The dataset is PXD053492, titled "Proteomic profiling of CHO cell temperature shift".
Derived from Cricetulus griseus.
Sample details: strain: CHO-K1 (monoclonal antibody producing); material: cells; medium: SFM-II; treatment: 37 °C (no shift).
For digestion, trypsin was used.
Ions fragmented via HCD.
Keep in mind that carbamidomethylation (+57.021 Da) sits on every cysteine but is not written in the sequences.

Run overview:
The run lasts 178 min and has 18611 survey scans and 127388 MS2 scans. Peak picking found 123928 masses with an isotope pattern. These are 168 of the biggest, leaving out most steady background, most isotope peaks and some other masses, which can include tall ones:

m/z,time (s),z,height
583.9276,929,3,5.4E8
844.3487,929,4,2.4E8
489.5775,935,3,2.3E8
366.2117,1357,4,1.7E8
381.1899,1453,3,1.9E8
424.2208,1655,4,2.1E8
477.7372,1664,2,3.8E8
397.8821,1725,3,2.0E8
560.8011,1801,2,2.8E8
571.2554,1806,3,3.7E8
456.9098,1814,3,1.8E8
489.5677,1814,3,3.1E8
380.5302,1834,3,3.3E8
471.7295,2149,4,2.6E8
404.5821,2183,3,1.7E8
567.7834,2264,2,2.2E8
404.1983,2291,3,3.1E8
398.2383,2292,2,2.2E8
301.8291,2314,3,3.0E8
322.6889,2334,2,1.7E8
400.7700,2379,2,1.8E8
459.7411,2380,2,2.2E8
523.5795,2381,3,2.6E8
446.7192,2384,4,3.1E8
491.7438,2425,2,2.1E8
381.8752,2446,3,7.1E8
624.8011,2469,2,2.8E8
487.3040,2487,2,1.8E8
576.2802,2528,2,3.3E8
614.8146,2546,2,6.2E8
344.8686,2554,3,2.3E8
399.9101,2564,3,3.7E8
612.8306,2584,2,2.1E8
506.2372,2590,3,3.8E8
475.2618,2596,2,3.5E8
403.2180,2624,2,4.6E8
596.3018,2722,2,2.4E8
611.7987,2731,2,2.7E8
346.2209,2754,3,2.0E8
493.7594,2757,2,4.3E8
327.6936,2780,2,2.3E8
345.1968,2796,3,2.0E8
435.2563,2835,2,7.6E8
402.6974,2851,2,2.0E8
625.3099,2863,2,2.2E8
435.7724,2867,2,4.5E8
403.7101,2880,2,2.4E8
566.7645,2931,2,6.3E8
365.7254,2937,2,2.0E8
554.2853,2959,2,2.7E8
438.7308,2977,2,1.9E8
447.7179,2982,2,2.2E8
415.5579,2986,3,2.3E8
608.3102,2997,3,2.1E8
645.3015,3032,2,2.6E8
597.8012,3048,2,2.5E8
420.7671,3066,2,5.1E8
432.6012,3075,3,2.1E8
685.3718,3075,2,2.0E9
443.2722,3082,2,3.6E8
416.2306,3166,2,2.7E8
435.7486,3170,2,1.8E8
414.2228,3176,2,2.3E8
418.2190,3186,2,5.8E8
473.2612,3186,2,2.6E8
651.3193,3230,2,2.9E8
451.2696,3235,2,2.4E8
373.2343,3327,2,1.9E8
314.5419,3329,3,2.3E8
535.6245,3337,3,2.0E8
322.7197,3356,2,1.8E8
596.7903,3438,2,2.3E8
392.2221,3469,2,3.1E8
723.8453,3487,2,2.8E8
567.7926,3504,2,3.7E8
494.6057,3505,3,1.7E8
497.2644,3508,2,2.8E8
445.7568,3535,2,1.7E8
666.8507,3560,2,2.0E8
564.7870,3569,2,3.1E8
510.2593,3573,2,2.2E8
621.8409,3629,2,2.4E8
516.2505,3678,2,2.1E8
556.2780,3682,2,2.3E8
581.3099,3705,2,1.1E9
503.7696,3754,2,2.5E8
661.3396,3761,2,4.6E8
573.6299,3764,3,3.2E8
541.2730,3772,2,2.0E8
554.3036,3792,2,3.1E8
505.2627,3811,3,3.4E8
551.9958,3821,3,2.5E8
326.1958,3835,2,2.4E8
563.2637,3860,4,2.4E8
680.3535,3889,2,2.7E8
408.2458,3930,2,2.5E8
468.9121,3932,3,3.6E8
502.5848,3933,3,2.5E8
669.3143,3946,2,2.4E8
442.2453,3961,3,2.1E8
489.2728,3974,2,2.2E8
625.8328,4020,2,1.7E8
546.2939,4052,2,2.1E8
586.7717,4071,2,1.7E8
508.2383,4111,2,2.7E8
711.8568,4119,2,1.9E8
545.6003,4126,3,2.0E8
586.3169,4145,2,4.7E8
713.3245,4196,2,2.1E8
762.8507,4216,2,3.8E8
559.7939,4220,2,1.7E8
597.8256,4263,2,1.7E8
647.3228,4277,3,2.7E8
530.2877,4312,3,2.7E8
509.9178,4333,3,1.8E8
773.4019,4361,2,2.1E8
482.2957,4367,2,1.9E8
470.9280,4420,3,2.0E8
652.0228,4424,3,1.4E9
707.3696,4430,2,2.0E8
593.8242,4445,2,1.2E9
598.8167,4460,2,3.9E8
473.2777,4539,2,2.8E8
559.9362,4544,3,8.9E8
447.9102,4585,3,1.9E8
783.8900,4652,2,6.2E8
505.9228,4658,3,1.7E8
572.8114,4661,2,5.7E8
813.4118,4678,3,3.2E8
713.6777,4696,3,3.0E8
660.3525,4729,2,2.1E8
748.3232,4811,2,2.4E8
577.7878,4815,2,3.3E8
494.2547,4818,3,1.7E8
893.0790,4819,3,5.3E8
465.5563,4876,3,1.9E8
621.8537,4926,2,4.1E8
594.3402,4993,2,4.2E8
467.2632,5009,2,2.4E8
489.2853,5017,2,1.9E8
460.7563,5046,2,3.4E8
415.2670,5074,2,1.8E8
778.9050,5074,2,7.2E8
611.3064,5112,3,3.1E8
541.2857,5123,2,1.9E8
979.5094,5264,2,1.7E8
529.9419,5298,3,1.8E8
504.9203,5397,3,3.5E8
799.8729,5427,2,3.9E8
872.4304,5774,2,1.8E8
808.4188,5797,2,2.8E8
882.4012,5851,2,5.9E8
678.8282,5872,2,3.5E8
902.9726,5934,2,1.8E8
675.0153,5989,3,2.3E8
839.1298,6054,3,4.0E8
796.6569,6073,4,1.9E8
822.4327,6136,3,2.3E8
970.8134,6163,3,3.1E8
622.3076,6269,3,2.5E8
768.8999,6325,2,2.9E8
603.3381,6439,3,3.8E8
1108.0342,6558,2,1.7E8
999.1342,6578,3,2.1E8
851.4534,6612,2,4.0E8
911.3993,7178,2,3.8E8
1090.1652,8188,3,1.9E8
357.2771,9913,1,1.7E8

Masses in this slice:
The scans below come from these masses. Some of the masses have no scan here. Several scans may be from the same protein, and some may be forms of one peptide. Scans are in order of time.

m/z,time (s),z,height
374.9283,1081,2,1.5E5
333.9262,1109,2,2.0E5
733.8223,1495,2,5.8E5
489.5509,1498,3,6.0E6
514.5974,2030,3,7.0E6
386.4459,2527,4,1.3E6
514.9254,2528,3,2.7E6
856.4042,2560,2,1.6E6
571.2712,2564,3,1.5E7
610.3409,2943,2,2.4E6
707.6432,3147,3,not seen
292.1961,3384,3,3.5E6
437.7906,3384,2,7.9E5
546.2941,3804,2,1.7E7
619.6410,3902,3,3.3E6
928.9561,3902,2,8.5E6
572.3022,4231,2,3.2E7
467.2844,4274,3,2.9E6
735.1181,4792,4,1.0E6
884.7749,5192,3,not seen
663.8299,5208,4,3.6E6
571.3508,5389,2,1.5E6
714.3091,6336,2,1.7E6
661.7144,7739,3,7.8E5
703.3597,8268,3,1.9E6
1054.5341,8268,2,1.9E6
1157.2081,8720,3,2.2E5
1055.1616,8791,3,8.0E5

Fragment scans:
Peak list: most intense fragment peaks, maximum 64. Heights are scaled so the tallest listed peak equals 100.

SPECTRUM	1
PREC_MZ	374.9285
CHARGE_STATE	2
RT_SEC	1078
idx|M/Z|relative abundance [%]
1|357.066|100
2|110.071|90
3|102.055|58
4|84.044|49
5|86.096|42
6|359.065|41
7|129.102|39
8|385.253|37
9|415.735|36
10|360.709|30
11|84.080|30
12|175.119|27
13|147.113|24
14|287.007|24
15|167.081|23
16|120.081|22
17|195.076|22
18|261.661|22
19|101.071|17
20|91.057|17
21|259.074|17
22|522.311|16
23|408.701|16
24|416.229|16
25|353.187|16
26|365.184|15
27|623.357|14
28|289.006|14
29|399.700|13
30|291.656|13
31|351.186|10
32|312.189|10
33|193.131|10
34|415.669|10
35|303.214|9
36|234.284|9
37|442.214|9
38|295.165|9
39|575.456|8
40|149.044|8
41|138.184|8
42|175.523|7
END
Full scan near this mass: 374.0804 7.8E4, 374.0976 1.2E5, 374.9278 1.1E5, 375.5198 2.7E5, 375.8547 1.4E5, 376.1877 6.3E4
Ions assigned: none
ID: not identified

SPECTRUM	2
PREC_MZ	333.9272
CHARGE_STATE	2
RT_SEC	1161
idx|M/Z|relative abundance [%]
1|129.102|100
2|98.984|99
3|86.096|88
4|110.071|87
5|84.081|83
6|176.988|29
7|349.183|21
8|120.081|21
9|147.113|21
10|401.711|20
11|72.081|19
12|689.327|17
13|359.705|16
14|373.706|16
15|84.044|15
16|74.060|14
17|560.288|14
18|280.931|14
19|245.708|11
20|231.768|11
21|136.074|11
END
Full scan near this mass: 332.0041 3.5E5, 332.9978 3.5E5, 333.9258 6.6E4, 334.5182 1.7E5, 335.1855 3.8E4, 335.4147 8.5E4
Ions assigned: none
ID: unidentified

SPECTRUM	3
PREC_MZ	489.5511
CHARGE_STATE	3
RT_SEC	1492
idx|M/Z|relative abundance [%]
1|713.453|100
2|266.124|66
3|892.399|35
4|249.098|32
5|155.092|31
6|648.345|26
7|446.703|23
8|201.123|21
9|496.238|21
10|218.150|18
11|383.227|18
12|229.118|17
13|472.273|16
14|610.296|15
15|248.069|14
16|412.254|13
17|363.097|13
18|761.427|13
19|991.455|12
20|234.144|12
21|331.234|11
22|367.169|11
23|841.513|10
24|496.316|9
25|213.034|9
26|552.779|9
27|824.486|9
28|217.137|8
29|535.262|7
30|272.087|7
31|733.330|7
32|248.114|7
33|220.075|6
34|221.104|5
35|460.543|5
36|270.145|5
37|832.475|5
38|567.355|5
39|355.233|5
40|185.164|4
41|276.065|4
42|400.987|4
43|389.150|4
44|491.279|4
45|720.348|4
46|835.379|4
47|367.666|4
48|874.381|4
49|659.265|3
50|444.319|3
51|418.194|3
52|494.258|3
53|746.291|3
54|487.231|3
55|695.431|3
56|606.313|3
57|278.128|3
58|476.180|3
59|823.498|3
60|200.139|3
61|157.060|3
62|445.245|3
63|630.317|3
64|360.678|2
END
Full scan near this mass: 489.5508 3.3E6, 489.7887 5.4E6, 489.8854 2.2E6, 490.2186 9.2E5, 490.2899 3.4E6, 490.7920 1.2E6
Ions assigned:
  234.14 y2 +SK
  491.28 y4 +KE
  606.31 y5 +D
  720.35 y6 +N
  360.68 y6++
  835.38 y7 +D
  418.19 y7++
  892.40 y8 +G
  446.70 y8++
  991.46 y9 +V
  496.24 y9++
  552.78 y10++ +L
  610.30 y11++ +D
  460.54 y12+++ +C
  248.07 b2 +SC
  363.10 b3 +D
  476.18 b4 +L
  874.38 y8-H2O
  487.23 y9-H2O++
  220.08 a2
  389.15 internal CDL
ID: SCDLVGDNDKESK, probability 0.99
From: Cation-dependent mannose-6-phosphate receptor (M6pr, A0A8C2MCD2)
Likely co-fragmented peptide: HQPTAIIAK, charge 2, m/z 489.79; its peaks: y2 218.15, b2 266.12, y3 331.23, y4 444.32, b5 535.26, b6 648.35, y7 713.45, b7 761.43, y8 841.51

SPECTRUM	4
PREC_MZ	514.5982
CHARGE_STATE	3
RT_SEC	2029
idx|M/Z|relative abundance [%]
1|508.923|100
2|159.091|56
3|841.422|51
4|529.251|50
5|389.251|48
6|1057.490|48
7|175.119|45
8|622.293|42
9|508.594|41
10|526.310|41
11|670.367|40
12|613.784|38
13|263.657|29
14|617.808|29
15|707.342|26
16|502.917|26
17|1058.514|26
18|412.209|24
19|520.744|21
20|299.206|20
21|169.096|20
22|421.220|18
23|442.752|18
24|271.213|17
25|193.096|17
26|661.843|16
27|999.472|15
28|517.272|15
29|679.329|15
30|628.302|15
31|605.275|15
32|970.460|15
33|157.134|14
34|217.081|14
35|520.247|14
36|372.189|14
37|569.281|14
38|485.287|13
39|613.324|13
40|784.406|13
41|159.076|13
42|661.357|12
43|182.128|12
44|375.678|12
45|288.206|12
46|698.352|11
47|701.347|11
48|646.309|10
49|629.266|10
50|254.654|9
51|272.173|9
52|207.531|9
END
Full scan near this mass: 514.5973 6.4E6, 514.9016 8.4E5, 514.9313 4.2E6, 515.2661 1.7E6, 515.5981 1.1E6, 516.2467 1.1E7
Ions assigned:
  175.12 y1 +R
  288.21 y2 +I
  389.25 y3 +T
  526.31 y4 +H
  263.66 y4++
  670.37 y6 +GS
  784.41 y7 +N
  841.42 y8 +G
  421.22 y8++
  970.46 y9 +E
  1057.49 y10 +S
  529.25 y10++
  622.29 y11++ +W
  707.34 y13++ +GI
  299.21 b3 +KGI
  485.29 b4 +W
  254.65 y4-H2O++
  412.21 y8-H2O++
  520.25 y10-H2O++
  520.74 y10-NH3++
  613.78 y11-NH3++
  698.35 y13-H2O++
  169.10 b2-NH3
  999.47 b10-NH3
  271.21 a3
  508.59 precursor-H2O+++
  508.92 precursor-NH3+++
  217.08 internal SE
  159.09 immonium W
ID: KGIWSEGNGSHTIR, probability 0.99
From: Staphylococcal nuclease domain-containing protein (Snd1, A0A9J7JA06)

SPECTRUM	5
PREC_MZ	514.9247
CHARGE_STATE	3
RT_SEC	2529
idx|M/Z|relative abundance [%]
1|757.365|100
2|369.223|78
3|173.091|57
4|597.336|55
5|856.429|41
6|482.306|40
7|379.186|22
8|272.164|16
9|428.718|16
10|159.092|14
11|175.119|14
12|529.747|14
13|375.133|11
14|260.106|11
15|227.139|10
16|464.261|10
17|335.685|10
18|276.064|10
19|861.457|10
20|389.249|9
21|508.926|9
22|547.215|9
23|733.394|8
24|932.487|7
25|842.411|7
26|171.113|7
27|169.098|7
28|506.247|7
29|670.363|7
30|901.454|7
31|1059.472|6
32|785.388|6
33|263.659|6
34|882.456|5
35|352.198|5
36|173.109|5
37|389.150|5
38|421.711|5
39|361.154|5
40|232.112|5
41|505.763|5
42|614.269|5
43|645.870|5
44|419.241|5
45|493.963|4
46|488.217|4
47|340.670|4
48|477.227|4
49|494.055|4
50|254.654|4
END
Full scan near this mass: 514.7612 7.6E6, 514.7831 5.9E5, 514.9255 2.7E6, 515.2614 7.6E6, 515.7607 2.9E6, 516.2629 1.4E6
Compared with scan 4, this peptide measures about 0.98 Da heavier. The peaks in common include that scan's y1, y3, y4++ and y6. Shifted by that mass, divided by the ion's charge: that scan's y7 to 785.39, y8 to 842.41, y8++ to 421.71, y10++ to 529.75.
Ions assigned:
  175.12 y1 +R
  389.25 y3 +TI
  263.66 y4++ +H
  670.36 y6 +GS
  335.69 y6++
  785.39 y7 +N[Deamidated]
  842.41 y8 +G
  421.71 y8++
  529.75 y10++ +SE
  254.65 y4-H2O++
  477.23 y9-H2O++
  614.27 y11-NH3++
  169.10 b2-NH3
  508.93 precursor-H2O+++
  159.09 immonium W
ID: KGIWSEGN[Deamidated]GSHTIR, probability 0.99
From: Staphylococcal nuclease domain-containing protein (Snd1, A0A9J7JA06)

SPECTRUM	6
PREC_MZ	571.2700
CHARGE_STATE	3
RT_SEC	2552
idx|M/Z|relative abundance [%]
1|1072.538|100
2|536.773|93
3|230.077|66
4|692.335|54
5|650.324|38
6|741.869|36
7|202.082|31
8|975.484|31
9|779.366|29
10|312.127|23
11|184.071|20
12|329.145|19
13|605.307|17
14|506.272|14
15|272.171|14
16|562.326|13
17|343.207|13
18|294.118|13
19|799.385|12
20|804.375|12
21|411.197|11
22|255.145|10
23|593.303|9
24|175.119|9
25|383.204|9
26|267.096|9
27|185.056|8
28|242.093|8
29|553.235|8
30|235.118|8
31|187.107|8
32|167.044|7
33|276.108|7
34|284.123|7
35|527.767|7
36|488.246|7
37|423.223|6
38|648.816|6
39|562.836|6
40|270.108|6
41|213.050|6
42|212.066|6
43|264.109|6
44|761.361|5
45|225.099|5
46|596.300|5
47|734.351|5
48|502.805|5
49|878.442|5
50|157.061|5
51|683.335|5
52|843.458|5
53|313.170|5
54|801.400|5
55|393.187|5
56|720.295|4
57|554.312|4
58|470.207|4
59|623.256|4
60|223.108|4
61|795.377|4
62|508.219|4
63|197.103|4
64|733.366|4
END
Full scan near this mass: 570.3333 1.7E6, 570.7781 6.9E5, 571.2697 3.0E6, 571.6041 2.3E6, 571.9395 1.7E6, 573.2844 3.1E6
Ions assigned:
  175.12 y1 +R
  272.17 y2 +P
  343.21 y3 +A
  506.27 y4 +Y
  593.30 y5 +S
  650.32 y6 +G
  779.37 y7 +E
  878.44 y8 +V
  975.48 y9 +P
  488.25 y9++
  1072.54 y10 +P
  536.77 y10++
  605.31 y11++ +H
  648.82 y12++ +S
  692.34 y13++ +S
  741.87 y14++ +V
  799.39 y15++ +D
  230.08 b2 +ND
  329.15 b3 +V
  255.15 y2-NH3
  761.36 y7-H2O
  527.77 y10-H2O++
  596.30 y11-H2O++
  683.34 y13-H2O++
  212.07 b2-H2O
  213.05 b2-NH3
  312.13 b6-NH3++
  720.30 b7-NH3
  202.08 a2
  187.11 internal VS
  197.10 internal SH-CO
  225.10 internal SH
  235.12 internal HP
  411.20 internal VSSH
  423.22 internal PPVE
ID: NDVSSHPPVEGSYAPR, probability 0.99
From: Staphylococcal nuclease domain-containing protein (Snd1, A0A9J7JA06)

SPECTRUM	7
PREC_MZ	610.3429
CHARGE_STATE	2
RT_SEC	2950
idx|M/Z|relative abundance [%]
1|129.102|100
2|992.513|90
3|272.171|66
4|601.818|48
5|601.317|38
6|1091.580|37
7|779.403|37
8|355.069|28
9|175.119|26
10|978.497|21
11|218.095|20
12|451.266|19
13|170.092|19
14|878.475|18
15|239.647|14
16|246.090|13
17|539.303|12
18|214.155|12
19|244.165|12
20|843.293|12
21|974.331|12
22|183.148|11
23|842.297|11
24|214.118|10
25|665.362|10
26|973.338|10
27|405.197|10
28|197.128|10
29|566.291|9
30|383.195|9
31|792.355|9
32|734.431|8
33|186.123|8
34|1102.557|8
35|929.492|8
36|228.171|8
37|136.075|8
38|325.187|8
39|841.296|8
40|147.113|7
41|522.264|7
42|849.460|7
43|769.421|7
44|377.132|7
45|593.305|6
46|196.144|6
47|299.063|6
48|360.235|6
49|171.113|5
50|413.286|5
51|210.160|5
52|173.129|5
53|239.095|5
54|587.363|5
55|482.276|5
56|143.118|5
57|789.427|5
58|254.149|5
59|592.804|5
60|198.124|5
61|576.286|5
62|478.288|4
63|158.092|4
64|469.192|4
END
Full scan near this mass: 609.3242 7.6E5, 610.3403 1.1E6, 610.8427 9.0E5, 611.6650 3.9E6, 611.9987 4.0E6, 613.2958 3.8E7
Ions assigned:
  175.12 y1 +R
  451.27 y3 +YI
  566.29 y4 +D
  665.36 y5 +V
  779.40 y6 +N
  878.48 y7 +V
  992.51 y8 +N
  1091.58 y9 +V
  228.17 b2 +KV
  769.42 b7
  158.09 y1-NH3
  210.16 b2-H2O
  325.19 b3-NH3
  136.08 immonium Y
ID: KVNVNVDYIR, probability 0.99
From: Staphylococcal nuclease domain-containing protein (Snd1, A0A9J7JA06)

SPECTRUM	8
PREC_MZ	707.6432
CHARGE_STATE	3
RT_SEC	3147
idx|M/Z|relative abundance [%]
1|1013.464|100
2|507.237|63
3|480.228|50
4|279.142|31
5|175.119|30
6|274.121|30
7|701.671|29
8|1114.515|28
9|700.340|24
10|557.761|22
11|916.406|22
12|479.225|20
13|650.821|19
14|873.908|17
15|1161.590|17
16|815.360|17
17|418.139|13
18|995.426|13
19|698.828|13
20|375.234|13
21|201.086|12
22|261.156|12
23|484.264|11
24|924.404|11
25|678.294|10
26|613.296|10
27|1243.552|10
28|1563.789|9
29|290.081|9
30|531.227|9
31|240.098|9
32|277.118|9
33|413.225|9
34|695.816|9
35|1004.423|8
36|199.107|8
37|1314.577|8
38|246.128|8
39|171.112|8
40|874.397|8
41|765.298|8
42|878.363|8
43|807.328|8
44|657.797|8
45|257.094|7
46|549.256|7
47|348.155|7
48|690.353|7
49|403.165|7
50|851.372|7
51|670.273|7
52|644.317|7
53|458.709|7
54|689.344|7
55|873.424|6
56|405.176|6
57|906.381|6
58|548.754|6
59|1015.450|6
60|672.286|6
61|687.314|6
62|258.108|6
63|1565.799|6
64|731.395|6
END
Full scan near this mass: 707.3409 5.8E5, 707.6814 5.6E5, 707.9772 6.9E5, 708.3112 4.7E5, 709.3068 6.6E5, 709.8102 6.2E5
Ions assigned:
  175.12 y1 +R
  413.23 y3 +TH
  484.26 y4 +A
  613.30 y5 +E
  700.34 y6 +S
  815.36 y7 +D
  916.41 y8 +T
  458.71 y8++
  1013.46 y9 +P
  507.24 y9++
  1114.52 y10 +T
  557.76 y10++
  1243.55 y11 +E
  1314.58 y12 +A
  657.80 y12++
  924.40 y16++
  1004.42 y17++ +C
  274.12 b2 +IC
  403.17 b3 +E
  531.23 b4 +Q
  678.29 b5 +F
  807.33 b6 +E
  878.36 b7 +A
  548.75 y10-H2O++
  549.26 y10-NH3++
  851.37 y15-NH3++
  995.43 y17-H2O++
  246.13 a2
  171.11 internal TP-CO
  199.11 internal TP
  201.09 internal EA
  240.10 internal EQ-H2O
  258.11 internal EQ
  277.12 internal FE
  290.08 internal CE
  348.16 internal FEA
  405.18 internal EQF
  418.14 internal CEQ
ID: ICEQFEAETPTDSEATHR, probability 0.99
From: Peroxisomal biogenesis factor 19 (PEX19, Q60415)

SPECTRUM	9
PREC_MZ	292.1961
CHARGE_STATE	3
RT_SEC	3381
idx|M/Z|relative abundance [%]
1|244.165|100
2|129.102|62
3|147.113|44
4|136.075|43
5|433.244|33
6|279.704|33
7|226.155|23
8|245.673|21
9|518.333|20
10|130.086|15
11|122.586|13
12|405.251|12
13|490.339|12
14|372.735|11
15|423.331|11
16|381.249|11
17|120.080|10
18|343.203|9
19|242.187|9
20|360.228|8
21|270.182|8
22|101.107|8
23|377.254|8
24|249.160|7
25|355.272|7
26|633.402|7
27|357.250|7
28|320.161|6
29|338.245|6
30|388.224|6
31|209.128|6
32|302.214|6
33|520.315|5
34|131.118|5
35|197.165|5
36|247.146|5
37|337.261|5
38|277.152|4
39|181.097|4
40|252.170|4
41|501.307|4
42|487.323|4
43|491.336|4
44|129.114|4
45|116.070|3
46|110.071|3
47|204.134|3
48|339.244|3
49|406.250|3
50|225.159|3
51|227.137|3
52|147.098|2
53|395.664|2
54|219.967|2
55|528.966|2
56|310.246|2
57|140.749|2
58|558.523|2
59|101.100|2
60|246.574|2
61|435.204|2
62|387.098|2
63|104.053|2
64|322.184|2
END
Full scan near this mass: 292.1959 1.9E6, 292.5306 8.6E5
Ions assigned:
  147.11 y1 +K
  244.17 y2 +P
  122.59 y2++
  357.25 y3 +L
  520.32 y4 +Y
  633.40 y5 +L
  381.25 y6++ +K
  242.19 b2 +LK
  355.27 b3 +L
  518.33 b4 +Y
  129.10 y1-H2O
  130.09 y1-NH3
  226.16 y2-H2O
  227.14 y2-NH3
  372.74 y6-NH3++
  225.16 b2-NH3
  337.26 b3-H2O
  338.25 b3-NH3
  501.31 b4-NH3
  490.34 a4
  249.16 internal LY-CO
  277.15 internal LY
  405.25 internal KLY
  101.11 immonium K
  136.08 immonium Y
ID: LKLYLPK, probability 0.99
From: Staphylococcal nuclease domain-containing protein (Snd1, A0A9J7JA06)

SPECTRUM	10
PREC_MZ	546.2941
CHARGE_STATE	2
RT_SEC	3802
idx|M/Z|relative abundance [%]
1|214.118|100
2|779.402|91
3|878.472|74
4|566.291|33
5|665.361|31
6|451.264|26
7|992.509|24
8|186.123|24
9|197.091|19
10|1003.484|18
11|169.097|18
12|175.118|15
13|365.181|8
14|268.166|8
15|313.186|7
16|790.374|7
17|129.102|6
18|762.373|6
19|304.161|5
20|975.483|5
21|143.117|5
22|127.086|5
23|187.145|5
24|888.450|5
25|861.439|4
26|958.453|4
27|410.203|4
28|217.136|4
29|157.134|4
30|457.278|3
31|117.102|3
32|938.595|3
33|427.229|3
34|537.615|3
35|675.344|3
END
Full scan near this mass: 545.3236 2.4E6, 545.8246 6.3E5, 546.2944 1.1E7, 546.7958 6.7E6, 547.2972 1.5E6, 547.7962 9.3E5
Compared with scan 7, this peptide measures about 128.10 Da lighter. Recurring here: scan 7's y1, y3, y4, y5, y6, y7 and y8.
Ions assigned:
  175.12 y1 +R
  451.26 y3 +YI
  566.29 y4 +D
  665.36 y5 +V
  779.40 y6 +N
  878.47 y7 +V
  992.51 y8 +N
  214.12 b2 +VN
  313.19 b3 +V
  427.23 b4 +N
  762.37 y6-NH3
  861.44 y7-NH3
  975.48 y8-NH3
  197.09 b2-NH3
  410.20 b4-NH3
  186.12 a2
ID: VNVNVDYIR, probability 0.99
From: Staphylococcal nuclease domain-containing protein (Snd1, A0A9J7JA06)

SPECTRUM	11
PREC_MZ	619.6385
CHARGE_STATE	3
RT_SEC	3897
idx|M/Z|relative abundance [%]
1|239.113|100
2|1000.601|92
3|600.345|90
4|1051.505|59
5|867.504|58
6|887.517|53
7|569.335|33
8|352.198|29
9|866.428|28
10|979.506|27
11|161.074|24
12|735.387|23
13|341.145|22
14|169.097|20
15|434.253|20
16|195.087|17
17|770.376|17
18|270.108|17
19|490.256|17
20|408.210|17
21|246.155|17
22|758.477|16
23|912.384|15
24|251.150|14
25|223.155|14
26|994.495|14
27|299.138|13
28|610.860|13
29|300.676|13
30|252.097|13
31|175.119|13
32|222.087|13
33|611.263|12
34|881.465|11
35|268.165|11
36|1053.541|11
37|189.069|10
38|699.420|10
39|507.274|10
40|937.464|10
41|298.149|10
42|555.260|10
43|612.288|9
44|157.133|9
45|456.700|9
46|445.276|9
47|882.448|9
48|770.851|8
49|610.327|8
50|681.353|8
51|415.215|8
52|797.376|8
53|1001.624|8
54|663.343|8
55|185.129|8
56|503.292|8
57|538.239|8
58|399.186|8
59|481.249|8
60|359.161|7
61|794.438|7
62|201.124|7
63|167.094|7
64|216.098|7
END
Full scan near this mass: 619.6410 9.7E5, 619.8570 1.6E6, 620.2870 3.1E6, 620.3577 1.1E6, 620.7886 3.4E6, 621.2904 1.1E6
Ions assigned:
  175.12 y1 +R
  503.29 y4 +TVQ
  600.35 y5 +P
  300.68 y5++
  699.42 y6 +V
  867.50 y8 +PA
  434.25 y8++
  270.11 b3-H2O
  341.15 b4-H2O
  216.10 internal SGA
  268.17 internal PAV
ID: [Acetyl]-ASSAQSGGSSGAPAVPTVQR, probability 0.90
From: Staphylococcal nuclease domain-containing protein (Snd1, A0A9J7JA06)
Likely co-fragmented peptide: THIETVINALK, charge 2, m/z 619.86; its peaks: b2 239.11, b3 352.20, y4 445.28, b6 681.35, y7 758.48, b7 794.44, y8 887.52, y9 1000.60

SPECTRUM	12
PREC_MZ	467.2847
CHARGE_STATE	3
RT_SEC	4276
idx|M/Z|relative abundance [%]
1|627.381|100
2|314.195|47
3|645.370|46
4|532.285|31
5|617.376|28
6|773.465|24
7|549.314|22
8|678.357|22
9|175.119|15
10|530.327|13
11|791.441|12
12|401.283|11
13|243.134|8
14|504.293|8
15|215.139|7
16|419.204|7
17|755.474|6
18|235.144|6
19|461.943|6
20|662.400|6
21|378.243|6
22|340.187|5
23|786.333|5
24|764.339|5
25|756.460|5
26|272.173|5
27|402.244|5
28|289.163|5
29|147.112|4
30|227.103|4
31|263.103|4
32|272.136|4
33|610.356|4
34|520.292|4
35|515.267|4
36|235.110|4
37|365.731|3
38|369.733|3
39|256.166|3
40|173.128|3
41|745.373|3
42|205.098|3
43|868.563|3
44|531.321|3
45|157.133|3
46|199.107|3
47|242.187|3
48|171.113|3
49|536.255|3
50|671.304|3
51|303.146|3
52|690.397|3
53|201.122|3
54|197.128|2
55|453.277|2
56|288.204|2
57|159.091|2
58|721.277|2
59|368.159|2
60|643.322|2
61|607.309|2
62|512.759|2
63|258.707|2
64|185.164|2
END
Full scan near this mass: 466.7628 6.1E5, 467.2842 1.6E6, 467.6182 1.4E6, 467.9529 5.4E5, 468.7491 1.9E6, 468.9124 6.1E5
Ions assigned:
  175.12 y1 +R
  288.20 y2 +L
  401.28 y3 +L
  530.33 y4 +E
  627.38 y5 +P
  314.20 y5++
  755.47 y6 +K
  378.24 y6++
  868.56 y7 +L
  272.14 b2 +RD
  419.20 b3 +F
  532.29 b4 +L
  645.37 b5 +L
  773.47 b6 +K
  610.36 y5-NH3
  369.73 y6-NH3++
  515.27 b4-NH3
  504.29 a4
  617.38 a5
  199.11 internal PE-CO
  215.14 internal EL-CO
  227.10 internal PE
  235.11 internal DF-CO
  242.19 internal LK
  243.13 internal EL
  263.10 internal DF
  340.19 internal PEL
ID: RDFLLKPELLR, probability 0.99
From: RNA helicase (Ddx39b, A0A9J7EX36)

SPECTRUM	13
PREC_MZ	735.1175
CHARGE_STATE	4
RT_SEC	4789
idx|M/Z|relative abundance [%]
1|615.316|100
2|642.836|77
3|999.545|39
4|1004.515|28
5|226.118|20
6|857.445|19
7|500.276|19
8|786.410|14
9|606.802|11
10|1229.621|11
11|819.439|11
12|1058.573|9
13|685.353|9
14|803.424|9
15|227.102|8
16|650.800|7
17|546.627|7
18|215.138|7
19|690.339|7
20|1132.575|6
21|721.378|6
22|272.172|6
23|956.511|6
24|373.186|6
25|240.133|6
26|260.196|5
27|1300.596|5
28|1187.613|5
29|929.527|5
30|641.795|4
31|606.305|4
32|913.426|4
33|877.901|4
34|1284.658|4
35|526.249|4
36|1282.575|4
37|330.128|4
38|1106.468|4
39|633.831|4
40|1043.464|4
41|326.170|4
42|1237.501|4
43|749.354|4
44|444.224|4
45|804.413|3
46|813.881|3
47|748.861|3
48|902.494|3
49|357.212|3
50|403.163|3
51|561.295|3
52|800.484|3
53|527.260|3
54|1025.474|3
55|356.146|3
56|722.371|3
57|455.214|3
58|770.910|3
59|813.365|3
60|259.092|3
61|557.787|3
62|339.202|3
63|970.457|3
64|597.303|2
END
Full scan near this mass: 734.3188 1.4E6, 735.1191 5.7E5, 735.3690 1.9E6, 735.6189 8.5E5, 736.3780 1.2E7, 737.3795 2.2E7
Ions assigned:
  561.30 y4
  690.34 y5 +E
  803.42 y6 +L
  902.49 y7 +V
  999.55 y8 +P
  500.28 y8++
  721.38 y12++
  770.91 y13++ +V
  819.44 y14++ +P
  546.63 y14+++
  357.21 b3 +EKV
  1300.60 b10
  650.80 b10++
  748.86 b12++ +PV
  877.90 b14++ +EE
  913.43 b15++ +A
  240.13 b2-H2O
  339.20 b3-H2O
  597.30 b5-NH3
  1025.47 b8-H2O
  1282.58 b10-H2O
  641.80 b10-H2O++
  326.17 internal PVE
  330.13 internal EEA
  455.21 internal PVEE
  526.25 internal PVEEA
ID: EKVWAHYEEQPVEEALPVLEEKER, probability 0.90
From: Staphylococcal nuclease domain-containing protein (Snd1, A0A9J7JA06)

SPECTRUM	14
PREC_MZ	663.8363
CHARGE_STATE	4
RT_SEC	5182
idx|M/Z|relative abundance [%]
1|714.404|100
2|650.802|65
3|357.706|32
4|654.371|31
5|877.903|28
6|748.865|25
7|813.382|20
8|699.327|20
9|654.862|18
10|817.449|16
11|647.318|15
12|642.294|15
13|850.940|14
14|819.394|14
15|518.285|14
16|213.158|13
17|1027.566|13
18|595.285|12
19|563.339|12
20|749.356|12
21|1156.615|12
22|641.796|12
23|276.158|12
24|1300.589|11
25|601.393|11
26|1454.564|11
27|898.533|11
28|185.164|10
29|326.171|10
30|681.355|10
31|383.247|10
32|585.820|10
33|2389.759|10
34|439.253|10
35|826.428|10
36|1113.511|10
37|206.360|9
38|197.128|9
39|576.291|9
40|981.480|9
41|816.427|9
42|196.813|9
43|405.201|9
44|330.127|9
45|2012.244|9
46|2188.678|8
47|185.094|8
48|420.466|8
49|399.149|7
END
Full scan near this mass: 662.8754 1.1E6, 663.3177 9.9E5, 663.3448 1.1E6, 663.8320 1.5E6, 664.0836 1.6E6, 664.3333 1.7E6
Against scan 13, this peptide measures about 285.12 Da lighter. Shared peaks include scan 13's b10, b10++, b12++ and b14++. Moved by the same mass, divided by the ion's charge: scan 13's y8 to 714.40 (y6 here), y8++ to 357.71 (y6++ here).
Ions assigned:
  276.16 y2 +EK
  405.20 y3 +E
  518.29 y4 +L
  714.40 y6 +PV
  357.71 y6++
  898.53 y8 +AL
  1027.57 y9 +E
  1156.62 y10 +E
  1300.59 b10
  650.80 b10++
  699.33 b11++ +P
  748.87 b12++ +V
  813.38 b13++ +E
  877.90 b14++ +E
  641.80 b10-H2O++
  642.29 b10-NH3++
  185.16 internal VL-CO
  197.13 internal PV
  213.16 internal VL
  326.17 internal PVE
  330.13 internal EEA
  439.25 internal PVLE
ID: EKVWAHYEEQPVEEALPVLEEK, probability 0.90
From: Staphylococcal nuclease domain-containing protein (Snd1, A0A9J7JA06)

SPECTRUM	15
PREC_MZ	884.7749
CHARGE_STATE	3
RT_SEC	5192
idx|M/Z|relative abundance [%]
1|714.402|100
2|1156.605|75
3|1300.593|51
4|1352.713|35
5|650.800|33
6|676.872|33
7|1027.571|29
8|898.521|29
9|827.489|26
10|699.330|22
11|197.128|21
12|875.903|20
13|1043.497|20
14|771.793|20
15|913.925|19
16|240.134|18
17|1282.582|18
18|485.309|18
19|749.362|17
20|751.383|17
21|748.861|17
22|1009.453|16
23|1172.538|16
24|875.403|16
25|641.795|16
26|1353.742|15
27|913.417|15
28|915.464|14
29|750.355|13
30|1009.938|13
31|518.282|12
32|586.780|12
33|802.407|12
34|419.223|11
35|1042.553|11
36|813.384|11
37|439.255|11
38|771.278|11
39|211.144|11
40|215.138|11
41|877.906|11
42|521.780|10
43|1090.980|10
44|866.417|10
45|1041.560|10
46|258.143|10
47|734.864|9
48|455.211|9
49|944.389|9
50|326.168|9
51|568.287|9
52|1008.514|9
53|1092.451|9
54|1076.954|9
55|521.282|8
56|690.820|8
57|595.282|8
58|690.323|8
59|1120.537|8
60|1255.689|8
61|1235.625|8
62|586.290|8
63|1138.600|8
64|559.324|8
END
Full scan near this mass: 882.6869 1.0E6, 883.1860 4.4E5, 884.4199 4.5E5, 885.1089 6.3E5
The same neutral mass as scan 14, at another charge and at about the same time. The peaks in common include that scan's b12++, b13++, b14++, y4, y6, y8, y9 and y10.
Ions assigned:
  518.28 y4
  714.40 y6 +PV
  827.49 y7 +L
  898.52 y8 +A
  1027.57 y9 +E
  1156.61 y10 +E
  1255.69 y11 +V
  1352.71 y12 +P
  676.87 y12++
  258.14 b2 +EK
  751.38 b6
  1043.50 b8 +YE
  1172.54 b9 +E
  586.78 b9++
  1300.59 b10 +Q
  650.80 b10++
  699.33 b11++ +P
  748.86 b12++ +V
  813.38 b13++ +E
  877.91 b14++ +E
  913.42 b15++ +A
  1138.60 y10-H2O
  240.13 b2-H2O
  1282.58 b10-H2O
  641.80 b10-H2O++
  690.32 b11-H2O++
  690.82 b11-NH3++
  197.13 internal PV
  211.14 internal LP
  326.17 internal PVE
  439.26 internal PVLE
  455.21 internal PVEE
  749.36 b12++ isotope
  913.93 b15++ isotope
ID: EKVWAHYEEQPVEEALPVLEEK, probability 0.99
From: Staphylococcal nuclease domain-containing protein (Snd1, A0A9J7JA06)

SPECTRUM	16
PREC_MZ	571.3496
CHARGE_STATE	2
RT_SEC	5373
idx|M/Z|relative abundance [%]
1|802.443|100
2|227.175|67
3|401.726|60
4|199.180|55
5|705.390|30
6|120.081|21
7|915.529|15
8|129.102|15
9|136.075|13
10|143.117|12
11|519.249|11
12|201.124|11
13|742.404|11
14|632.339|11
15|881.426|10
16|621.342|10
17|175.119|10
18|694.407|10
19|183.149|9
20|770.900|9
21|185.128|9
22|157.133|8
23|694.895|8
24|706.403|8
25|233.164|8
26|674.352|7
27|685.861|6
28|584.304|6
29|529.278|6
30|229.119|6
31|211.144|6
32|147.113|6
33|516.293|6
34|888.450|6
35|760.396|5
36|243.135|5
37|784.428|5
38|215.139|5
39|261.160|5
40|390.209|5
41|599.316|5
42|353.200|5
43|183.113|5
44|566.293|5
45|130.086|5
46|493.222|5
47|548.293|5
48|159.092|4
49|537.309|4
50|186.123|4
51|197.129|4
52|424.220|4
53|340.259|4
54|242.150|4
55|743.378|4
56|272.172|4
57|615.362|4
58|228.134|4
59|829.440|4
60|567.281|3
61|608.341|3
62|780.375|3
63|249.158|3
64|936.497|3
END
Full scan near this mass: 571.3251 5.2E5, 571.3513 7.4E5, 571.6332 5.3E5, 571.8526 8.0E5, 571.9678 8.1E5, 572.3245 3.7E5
Ions assigned:
  147.11 y1 +K
  424.22 y4 +GYG
  608.34 y6 +AL
  705.39 y7 +P
  353.20 y7++
  802.44 y8 +P
  401.73 y8++
  915.53 y9 +I
  227.18 b2 +LI
  340.26 b3 +I
  129.10 y1-H2O
  130.09 y1-NH3
  186.12 y2-H2O
  199.18 a2
  157.13 internal AL-CO
  183.15 internal IP-CO
  185.13 internal AL
  211.14 internal IP
  242.15 internal ALG
  599.32 internal PPALGY
  136.08 immonium Y
ID: LIIPPALGYGK, probability 0.99
From: peptidylprolyl isomerase (Fkbp14, A0A9J7KCM6)

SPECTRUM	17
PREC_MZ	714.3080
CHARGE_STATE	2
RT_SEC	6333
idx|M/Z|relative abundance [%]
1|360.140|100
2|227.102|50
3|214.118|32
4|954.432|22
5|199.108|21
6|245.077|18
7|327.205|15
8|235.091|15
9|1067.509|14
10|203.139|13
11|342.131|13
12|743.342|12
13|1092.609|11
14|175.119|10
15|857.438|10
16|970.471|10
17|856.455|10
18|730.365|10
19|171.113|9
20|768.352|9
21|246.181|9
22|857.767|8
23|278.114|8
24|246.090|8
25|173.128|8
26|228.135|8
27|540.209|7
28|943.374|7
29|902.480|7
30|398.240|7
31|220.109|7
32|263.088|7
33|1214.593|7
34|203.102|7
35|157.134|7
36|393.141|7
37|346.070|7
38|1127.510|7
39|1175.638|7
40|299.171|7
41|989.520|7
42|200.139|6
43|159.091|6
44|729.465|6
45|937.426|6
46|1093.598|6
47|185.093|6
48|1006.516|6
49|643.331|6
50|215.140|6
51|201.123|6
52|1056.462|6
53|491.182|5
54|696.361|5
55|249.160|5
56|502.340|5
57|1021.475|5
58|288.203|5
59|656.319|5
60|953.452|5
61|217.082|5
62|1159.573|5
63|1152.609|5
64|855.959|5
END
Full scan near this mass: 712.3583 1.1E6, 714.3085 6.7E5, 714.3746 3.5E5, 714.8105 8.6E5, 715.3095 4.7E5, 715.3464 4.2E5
Ions assigned:
  263.09 y2 +ED
  360.14 y3 +P
  491.18 y4 +M
  214.12 b2 +VN
  327.21 b3 +I
  398.24 b4 +A
  245.08 y2-H2O
  342.13 y3-H2O
  299.17 internal NIA
  393.14 internal NYD
  540.21 internal FNYD
ID: VNIAFNYDMPED, probability 0.99
From: RNA helicase (Ddx39b, A0A9J7EX36)

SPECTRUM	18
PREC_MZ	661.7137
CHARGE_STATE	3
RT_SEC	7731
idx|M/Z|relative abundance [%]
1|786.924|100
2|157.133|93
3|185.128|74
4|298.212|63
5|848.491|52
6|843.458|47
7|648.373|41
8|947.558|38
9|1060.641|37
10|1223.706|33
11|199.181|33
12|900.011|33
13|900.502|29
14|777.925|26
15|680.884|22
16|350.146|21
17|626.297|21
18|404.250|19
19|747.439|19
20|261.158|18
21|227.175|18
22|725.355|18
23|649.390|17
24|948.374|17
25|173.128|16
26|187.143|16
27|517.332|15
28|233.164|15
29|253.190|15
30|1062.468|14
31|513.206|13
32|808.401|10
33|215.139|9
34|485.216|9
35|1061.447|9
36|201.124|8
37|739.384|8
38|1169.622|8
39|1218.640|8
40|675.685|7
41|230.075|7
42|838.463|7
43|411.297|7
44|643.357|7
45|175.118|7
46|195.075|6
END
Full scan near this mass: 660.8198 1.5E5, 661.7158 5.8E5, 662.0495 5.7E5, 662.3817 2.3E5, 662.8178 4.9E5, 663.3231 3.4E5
Ions assigned:
  404.25 y4
  517.33 y5 +L
  648.37 y6 +M
  747.44 y7 +V
  848.49 y8 +T
  947.56 y9 +V
  1060.64 y10 +L
  1223.71 y11 +Y
  680.88 y12++ +H
  786.92 y14++ +PD
  843.46 y15++ +L
  900.01 y16++ +L
  185.13 b2 +AL
  298.21 b3 +L
  411.30 b4 +L
  777.93 y14-H2O++
  157.13 a2
  173.13 internal VT-CO
  199.18 internal LL-CO
  201.12 internal VT
  227.18 internal LL
  350.15 internal PDH
  513.21 internal PDHY
  725.36 internal PDHYLV
ID: ALLLPDHYLVTVMLSGIK, probability 0.99
From: Staphylococcal nuclease domain-containing protein (Snd1, A0A9J7JA06)

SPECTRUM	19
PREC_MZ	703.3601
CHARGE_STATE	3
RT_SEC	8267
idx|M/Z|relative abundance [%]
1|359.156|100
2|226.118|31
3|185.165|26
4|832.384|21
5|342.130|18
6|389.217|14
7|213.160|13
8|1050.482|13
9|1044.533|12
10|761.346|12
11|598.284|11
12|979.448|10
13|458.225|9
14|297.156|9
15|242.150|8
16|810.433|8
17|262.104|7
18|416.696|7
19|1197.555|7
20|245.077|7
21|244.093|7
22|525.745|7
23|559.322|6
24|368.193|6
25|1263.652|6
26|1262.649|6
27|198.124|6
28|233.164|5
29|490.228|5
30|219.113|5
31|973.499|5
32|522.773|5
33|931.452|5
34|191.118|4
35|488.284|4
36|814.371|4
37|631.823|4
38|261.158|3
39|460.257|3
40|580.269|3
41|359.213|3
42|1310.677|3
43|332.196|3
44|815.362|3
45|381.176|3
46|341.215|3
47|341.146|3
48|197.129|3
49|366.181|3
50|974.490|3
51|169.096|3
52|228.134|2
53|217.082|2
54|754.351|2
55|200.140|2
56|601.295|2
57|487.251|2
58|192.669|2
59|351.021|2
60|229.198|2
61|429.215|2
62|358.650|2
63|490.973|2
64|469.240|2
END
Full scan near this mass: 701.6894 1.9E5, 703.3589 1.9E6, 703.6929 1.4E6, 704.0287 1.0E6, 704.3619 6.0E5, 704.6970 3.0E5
Ions assigned:
  262.10 y2 +QD
  359.16 y3 +P
  458.23 y4 +V
  213.16 b2 +VL
  810.43 b8
  973.50 b9 +Y
  1044.53 b10 +A
  1262.65 b12 +FA
  244.09 y2-H2O
  245.08 y2-NH3
  341.15 y3-H2O
  342.13 y3-NH3
  185.17 a2
  169.10 internal PA
  191.12 internal AF-CO
  197.13 internal VP
  198.12 internal PQ-CO
  200.14 internal QV-CO
  219.11 internal AF
  226.12 internal PQ
  228.13 internal QV
  233.16 internal FI-CO
  242.15 internal IQ
  261.16 internal FI
  297.16 internal PAQ
  332.20 internal AFI
  366.18 internal FAF
  368.19 internal PAQA
  389.22 internal FIQ
  460.26 internal AFIQ
  469.24 internal PAQAT
  488.28 internal FIQV
  598.28 internal PAQATE
  1263.65 b12 isotope
ID: VLPAQATEYAFAFIQVPQD, probability 0.90
From: Staphylococcal nuclease domain-containing protein (Snd1, A0A9J7JA06)

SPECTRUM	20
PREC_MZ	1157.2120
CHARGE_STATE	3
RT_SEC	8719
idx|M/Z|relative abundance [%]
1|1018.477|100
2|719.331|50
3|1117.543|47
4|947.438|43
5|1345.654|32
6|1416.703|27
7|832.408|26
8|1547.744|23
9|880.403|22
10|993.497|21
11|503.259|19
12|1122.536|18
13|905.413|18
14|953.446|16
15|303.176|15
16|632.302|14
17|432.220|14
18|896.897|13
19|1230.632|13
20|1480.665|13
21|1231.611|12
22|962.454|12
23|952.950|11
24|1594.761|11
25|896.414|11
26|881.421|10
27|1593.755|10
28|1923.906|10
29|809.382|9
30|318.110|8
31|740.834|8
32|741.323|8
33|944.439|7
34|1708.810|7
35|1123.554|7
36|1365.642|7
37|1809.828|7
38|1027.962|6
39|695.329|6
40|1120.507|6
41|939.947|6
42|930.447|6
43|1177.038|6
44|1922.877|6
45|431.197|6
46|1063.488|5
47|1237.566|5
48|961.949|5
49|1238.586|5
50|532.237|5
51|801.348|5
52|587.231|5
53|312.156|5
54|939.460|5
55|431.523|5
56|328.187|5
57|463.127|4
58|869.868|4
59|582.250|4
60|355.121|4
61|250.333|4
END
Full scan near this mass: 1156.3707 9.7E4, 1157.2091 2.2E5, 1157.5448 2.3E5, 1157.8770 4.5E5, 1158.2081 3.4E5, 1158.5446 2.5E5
Ions assigned:
  303.18 y2 +QR
  432.22 y3 +E
  503.26 y4 +A
  632.30 y5 +E
  719.33 y6 +S
  832.41 y7 +I
  947.44 y8 +D
  1018.48 y9 +A
  1117.54 y10 +V
  1230.63 y11 +L
  1345.65 y12 +D
  1416.70 y13 +A
  1547.74 y14 +M
  881.42 y16++ +TL
  582.25 b5
  695.33 b6 +L
  809.38 b7 +N
  880.40 b8 +A
  993.50 b9 +L
  1122.54 b10 +E
  1237.57 b11 +D
  1365.64 b12 +Q
  1480.67 b13 +D
  740.83 b13++
  1593.76 b14 +L
  1809.83 b16 +DT
  905.41 b16++
  1922.88 b17 +L
  961.95 b17++
  1120.51 b20++ +MAD
  1177.04 b21++ +L
  930.45 y17-NH3++
  896.41 b16-H2O++
  896.90 b16-NH3++
  952.95 b17-H2O++
  953.45 b17-NH3++
  318.11 internal MAD
  328.19 internal DLV
  431.20 internal LMAD
  962.45 b17++ isotope
  1594.76 b14 isotope
ID: DLHESLNALEDQDLDTLMADLVADISEAEQR, probability 0.99
From: Amyloid beta A4 precursor protein-binding family B member 1-interacting protein (Apbb1ip, A0A9J7FN53)

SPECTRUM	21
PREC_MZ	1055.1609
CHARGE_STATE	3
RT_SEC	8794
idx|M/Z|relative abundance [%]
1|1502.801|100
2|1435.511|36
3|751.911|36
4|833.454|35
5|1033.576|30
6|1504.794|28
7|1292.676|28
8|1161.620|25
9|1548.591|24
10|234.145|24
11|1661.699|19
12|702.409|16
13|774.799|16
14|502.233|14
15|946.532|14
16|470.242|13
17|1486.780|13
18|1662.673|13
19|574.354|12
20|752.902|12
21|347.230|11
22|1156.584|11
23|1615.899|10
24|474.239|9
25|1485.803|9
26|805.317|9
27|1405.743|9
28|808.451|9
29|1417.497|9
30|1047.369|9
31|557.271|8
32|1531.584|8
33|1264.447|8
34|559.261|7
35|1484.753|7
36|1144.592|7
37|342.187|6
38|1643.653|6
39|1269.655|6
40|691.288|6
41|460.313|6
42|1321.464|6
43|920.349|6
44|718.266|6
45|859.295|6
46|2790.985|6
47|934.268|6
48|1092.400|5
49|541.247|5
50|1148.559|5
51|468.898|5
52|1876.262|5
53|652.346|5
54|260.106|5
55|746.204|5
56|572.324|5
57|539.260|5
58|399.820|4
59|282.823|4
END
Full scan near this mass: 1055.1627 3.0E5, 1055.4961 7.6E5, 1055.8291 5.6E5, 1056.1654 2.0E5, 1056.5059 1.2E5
Ions assigned:
  234.15 y2 +SK
  347.23 y3 +L
  460.31 y4 +L
  574.35 y5 +N
  702.41 y6 +Q
  833.45 y7 +M
  946.53 y8 +I
  1033.58 y9 +S
  1161.62 y10 +Q
  1292.68 y11 +M
  1405.74 y12 +I
  1502.80 y13 +P
  751.91 y13++
  1615.90 y14 +L
  808.45 y14++
  502.23 b5
  559.26 b6 +G
  805.32 b8 +MD
  920.35 b9 +D
  1092.40 b11 +GD
  1264.45 b13 +GD
  1321.46 b14 +G
  1435.51 b15 +N
  1548.59 b16 +I
  1661.70 b17 +L
  1144.59 y10-NH3
  572.32 y10-H2O++
  1485.80 y13-NH3
  541.25 b6-H2O
  1417.50 b15-H2O
  1531.58 b16-NH3
  1643.65 b17-H2O
  474.24 a5
  260.11 internal MQ
  342.19 internal PIM
  470.24 internal PIMQ
  557.27 internal PIMQS
ID: AMEGLGMDDGDGDGNILPIMQSIMQNLLSK, probability 0.99
From: Peroxisomal biogenesis factor 19 (PEX19, Q60415)

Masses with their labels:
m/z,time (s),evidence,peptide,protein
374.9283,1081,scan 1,not assigned,-
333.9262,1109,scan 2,not assigned,-
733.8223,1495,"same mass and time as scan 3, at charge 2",SCDLVGDNDKESK,M6pr
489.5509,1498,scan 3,SCDLVGDNDKESK,M6pr
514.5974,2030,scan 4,KGIWSEGNGSHTIR,Snd1
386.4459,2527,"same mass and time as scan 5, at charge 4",KGIWSEGN[Deamidated]GSHTIR,Snd1
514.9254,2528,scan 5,KGIWSEGN[Deamidated]GSHTIR,Snd1
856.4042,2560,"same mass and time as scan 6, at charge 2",NDVSSHPPVEGSYAPR,Snd1
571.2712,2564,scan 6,NDVSSHPPVEGSYAPR,Snd1
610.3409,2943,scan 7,KVNVNVDYIR,Snd1
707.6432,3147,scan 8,ICEQFEAETPTDSEATHR,PEX19
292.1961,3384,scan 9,LKLYLPK,Snd1
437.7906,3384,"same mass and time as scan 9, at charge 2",LKLYLPK,Snd1
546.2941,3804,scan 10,VNVNVDYIR,Snd1
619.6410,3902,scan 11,[Acetyl]-ASSAQSGGSSGAPAVPTVQR,Snd1
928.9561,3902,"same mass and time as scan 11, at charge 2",[Acetyl]-ASSAQSGGSSGAPAVPTVQR,Snd1
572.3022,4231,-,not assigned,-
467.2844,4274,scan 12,RDFLLKPELLR,Ddx39b
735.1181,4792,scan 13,EKVWAHYEEQPVEEALPVLEEKER,Snd1
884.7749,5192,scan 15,EKVWAHYEEQPVEEALPVLEEK,Snd1
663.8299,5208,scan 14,EKVWAHYEEQPVEEALPVLEEK,Snd1
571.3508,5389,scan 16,LIIPPALGYGK,Fkbp14
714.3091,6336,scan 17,VNIAFNYDMPED,Ddx39b
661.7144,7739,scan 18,ALLLPDHYLVTVMLSGIK,Snd1
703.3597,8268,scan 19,VLPAQATEYAFAFIQVPQD,Snd1
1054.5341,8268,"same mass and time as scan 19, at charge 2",VLPAQATEYAFAFIQVPQD,Snd1
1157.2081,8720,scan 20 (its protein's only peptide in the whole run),DLHESLNALEDQDLDTLMADLVADISEAEQR,Apbb1ip (rests on one peptide)
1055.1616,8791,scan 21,AMEGLGMDDGDGDGNILPIMQSIMQNLLSK,PEX19

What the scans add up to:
- Scans 4, 5, 6, 7, 9, 10, 11, 13, 14, 15, 18 and 19: 10 peptides of Staphylococcal nuclease domain-containing protein (Snd1, A0A9J7JA06). These scans cover residues 2-21, 161-174, 210-227, 414-423, 540-546, 655-678, 716-731 and 799-817 of its 921 residues.
- Scans 8 and 21: 2 peptides of Peroxisomal biogenesis factor 19 (PEX19, Q60415). These scans cover residues 156-185 and 228-245 of its 299 residues.
- Scans 12 and 17: 2 peptides of RNA helicase (Ddx39b, A0A9J7EX36). These scans cover residues 48-58 and 356-367 of its 428 residues.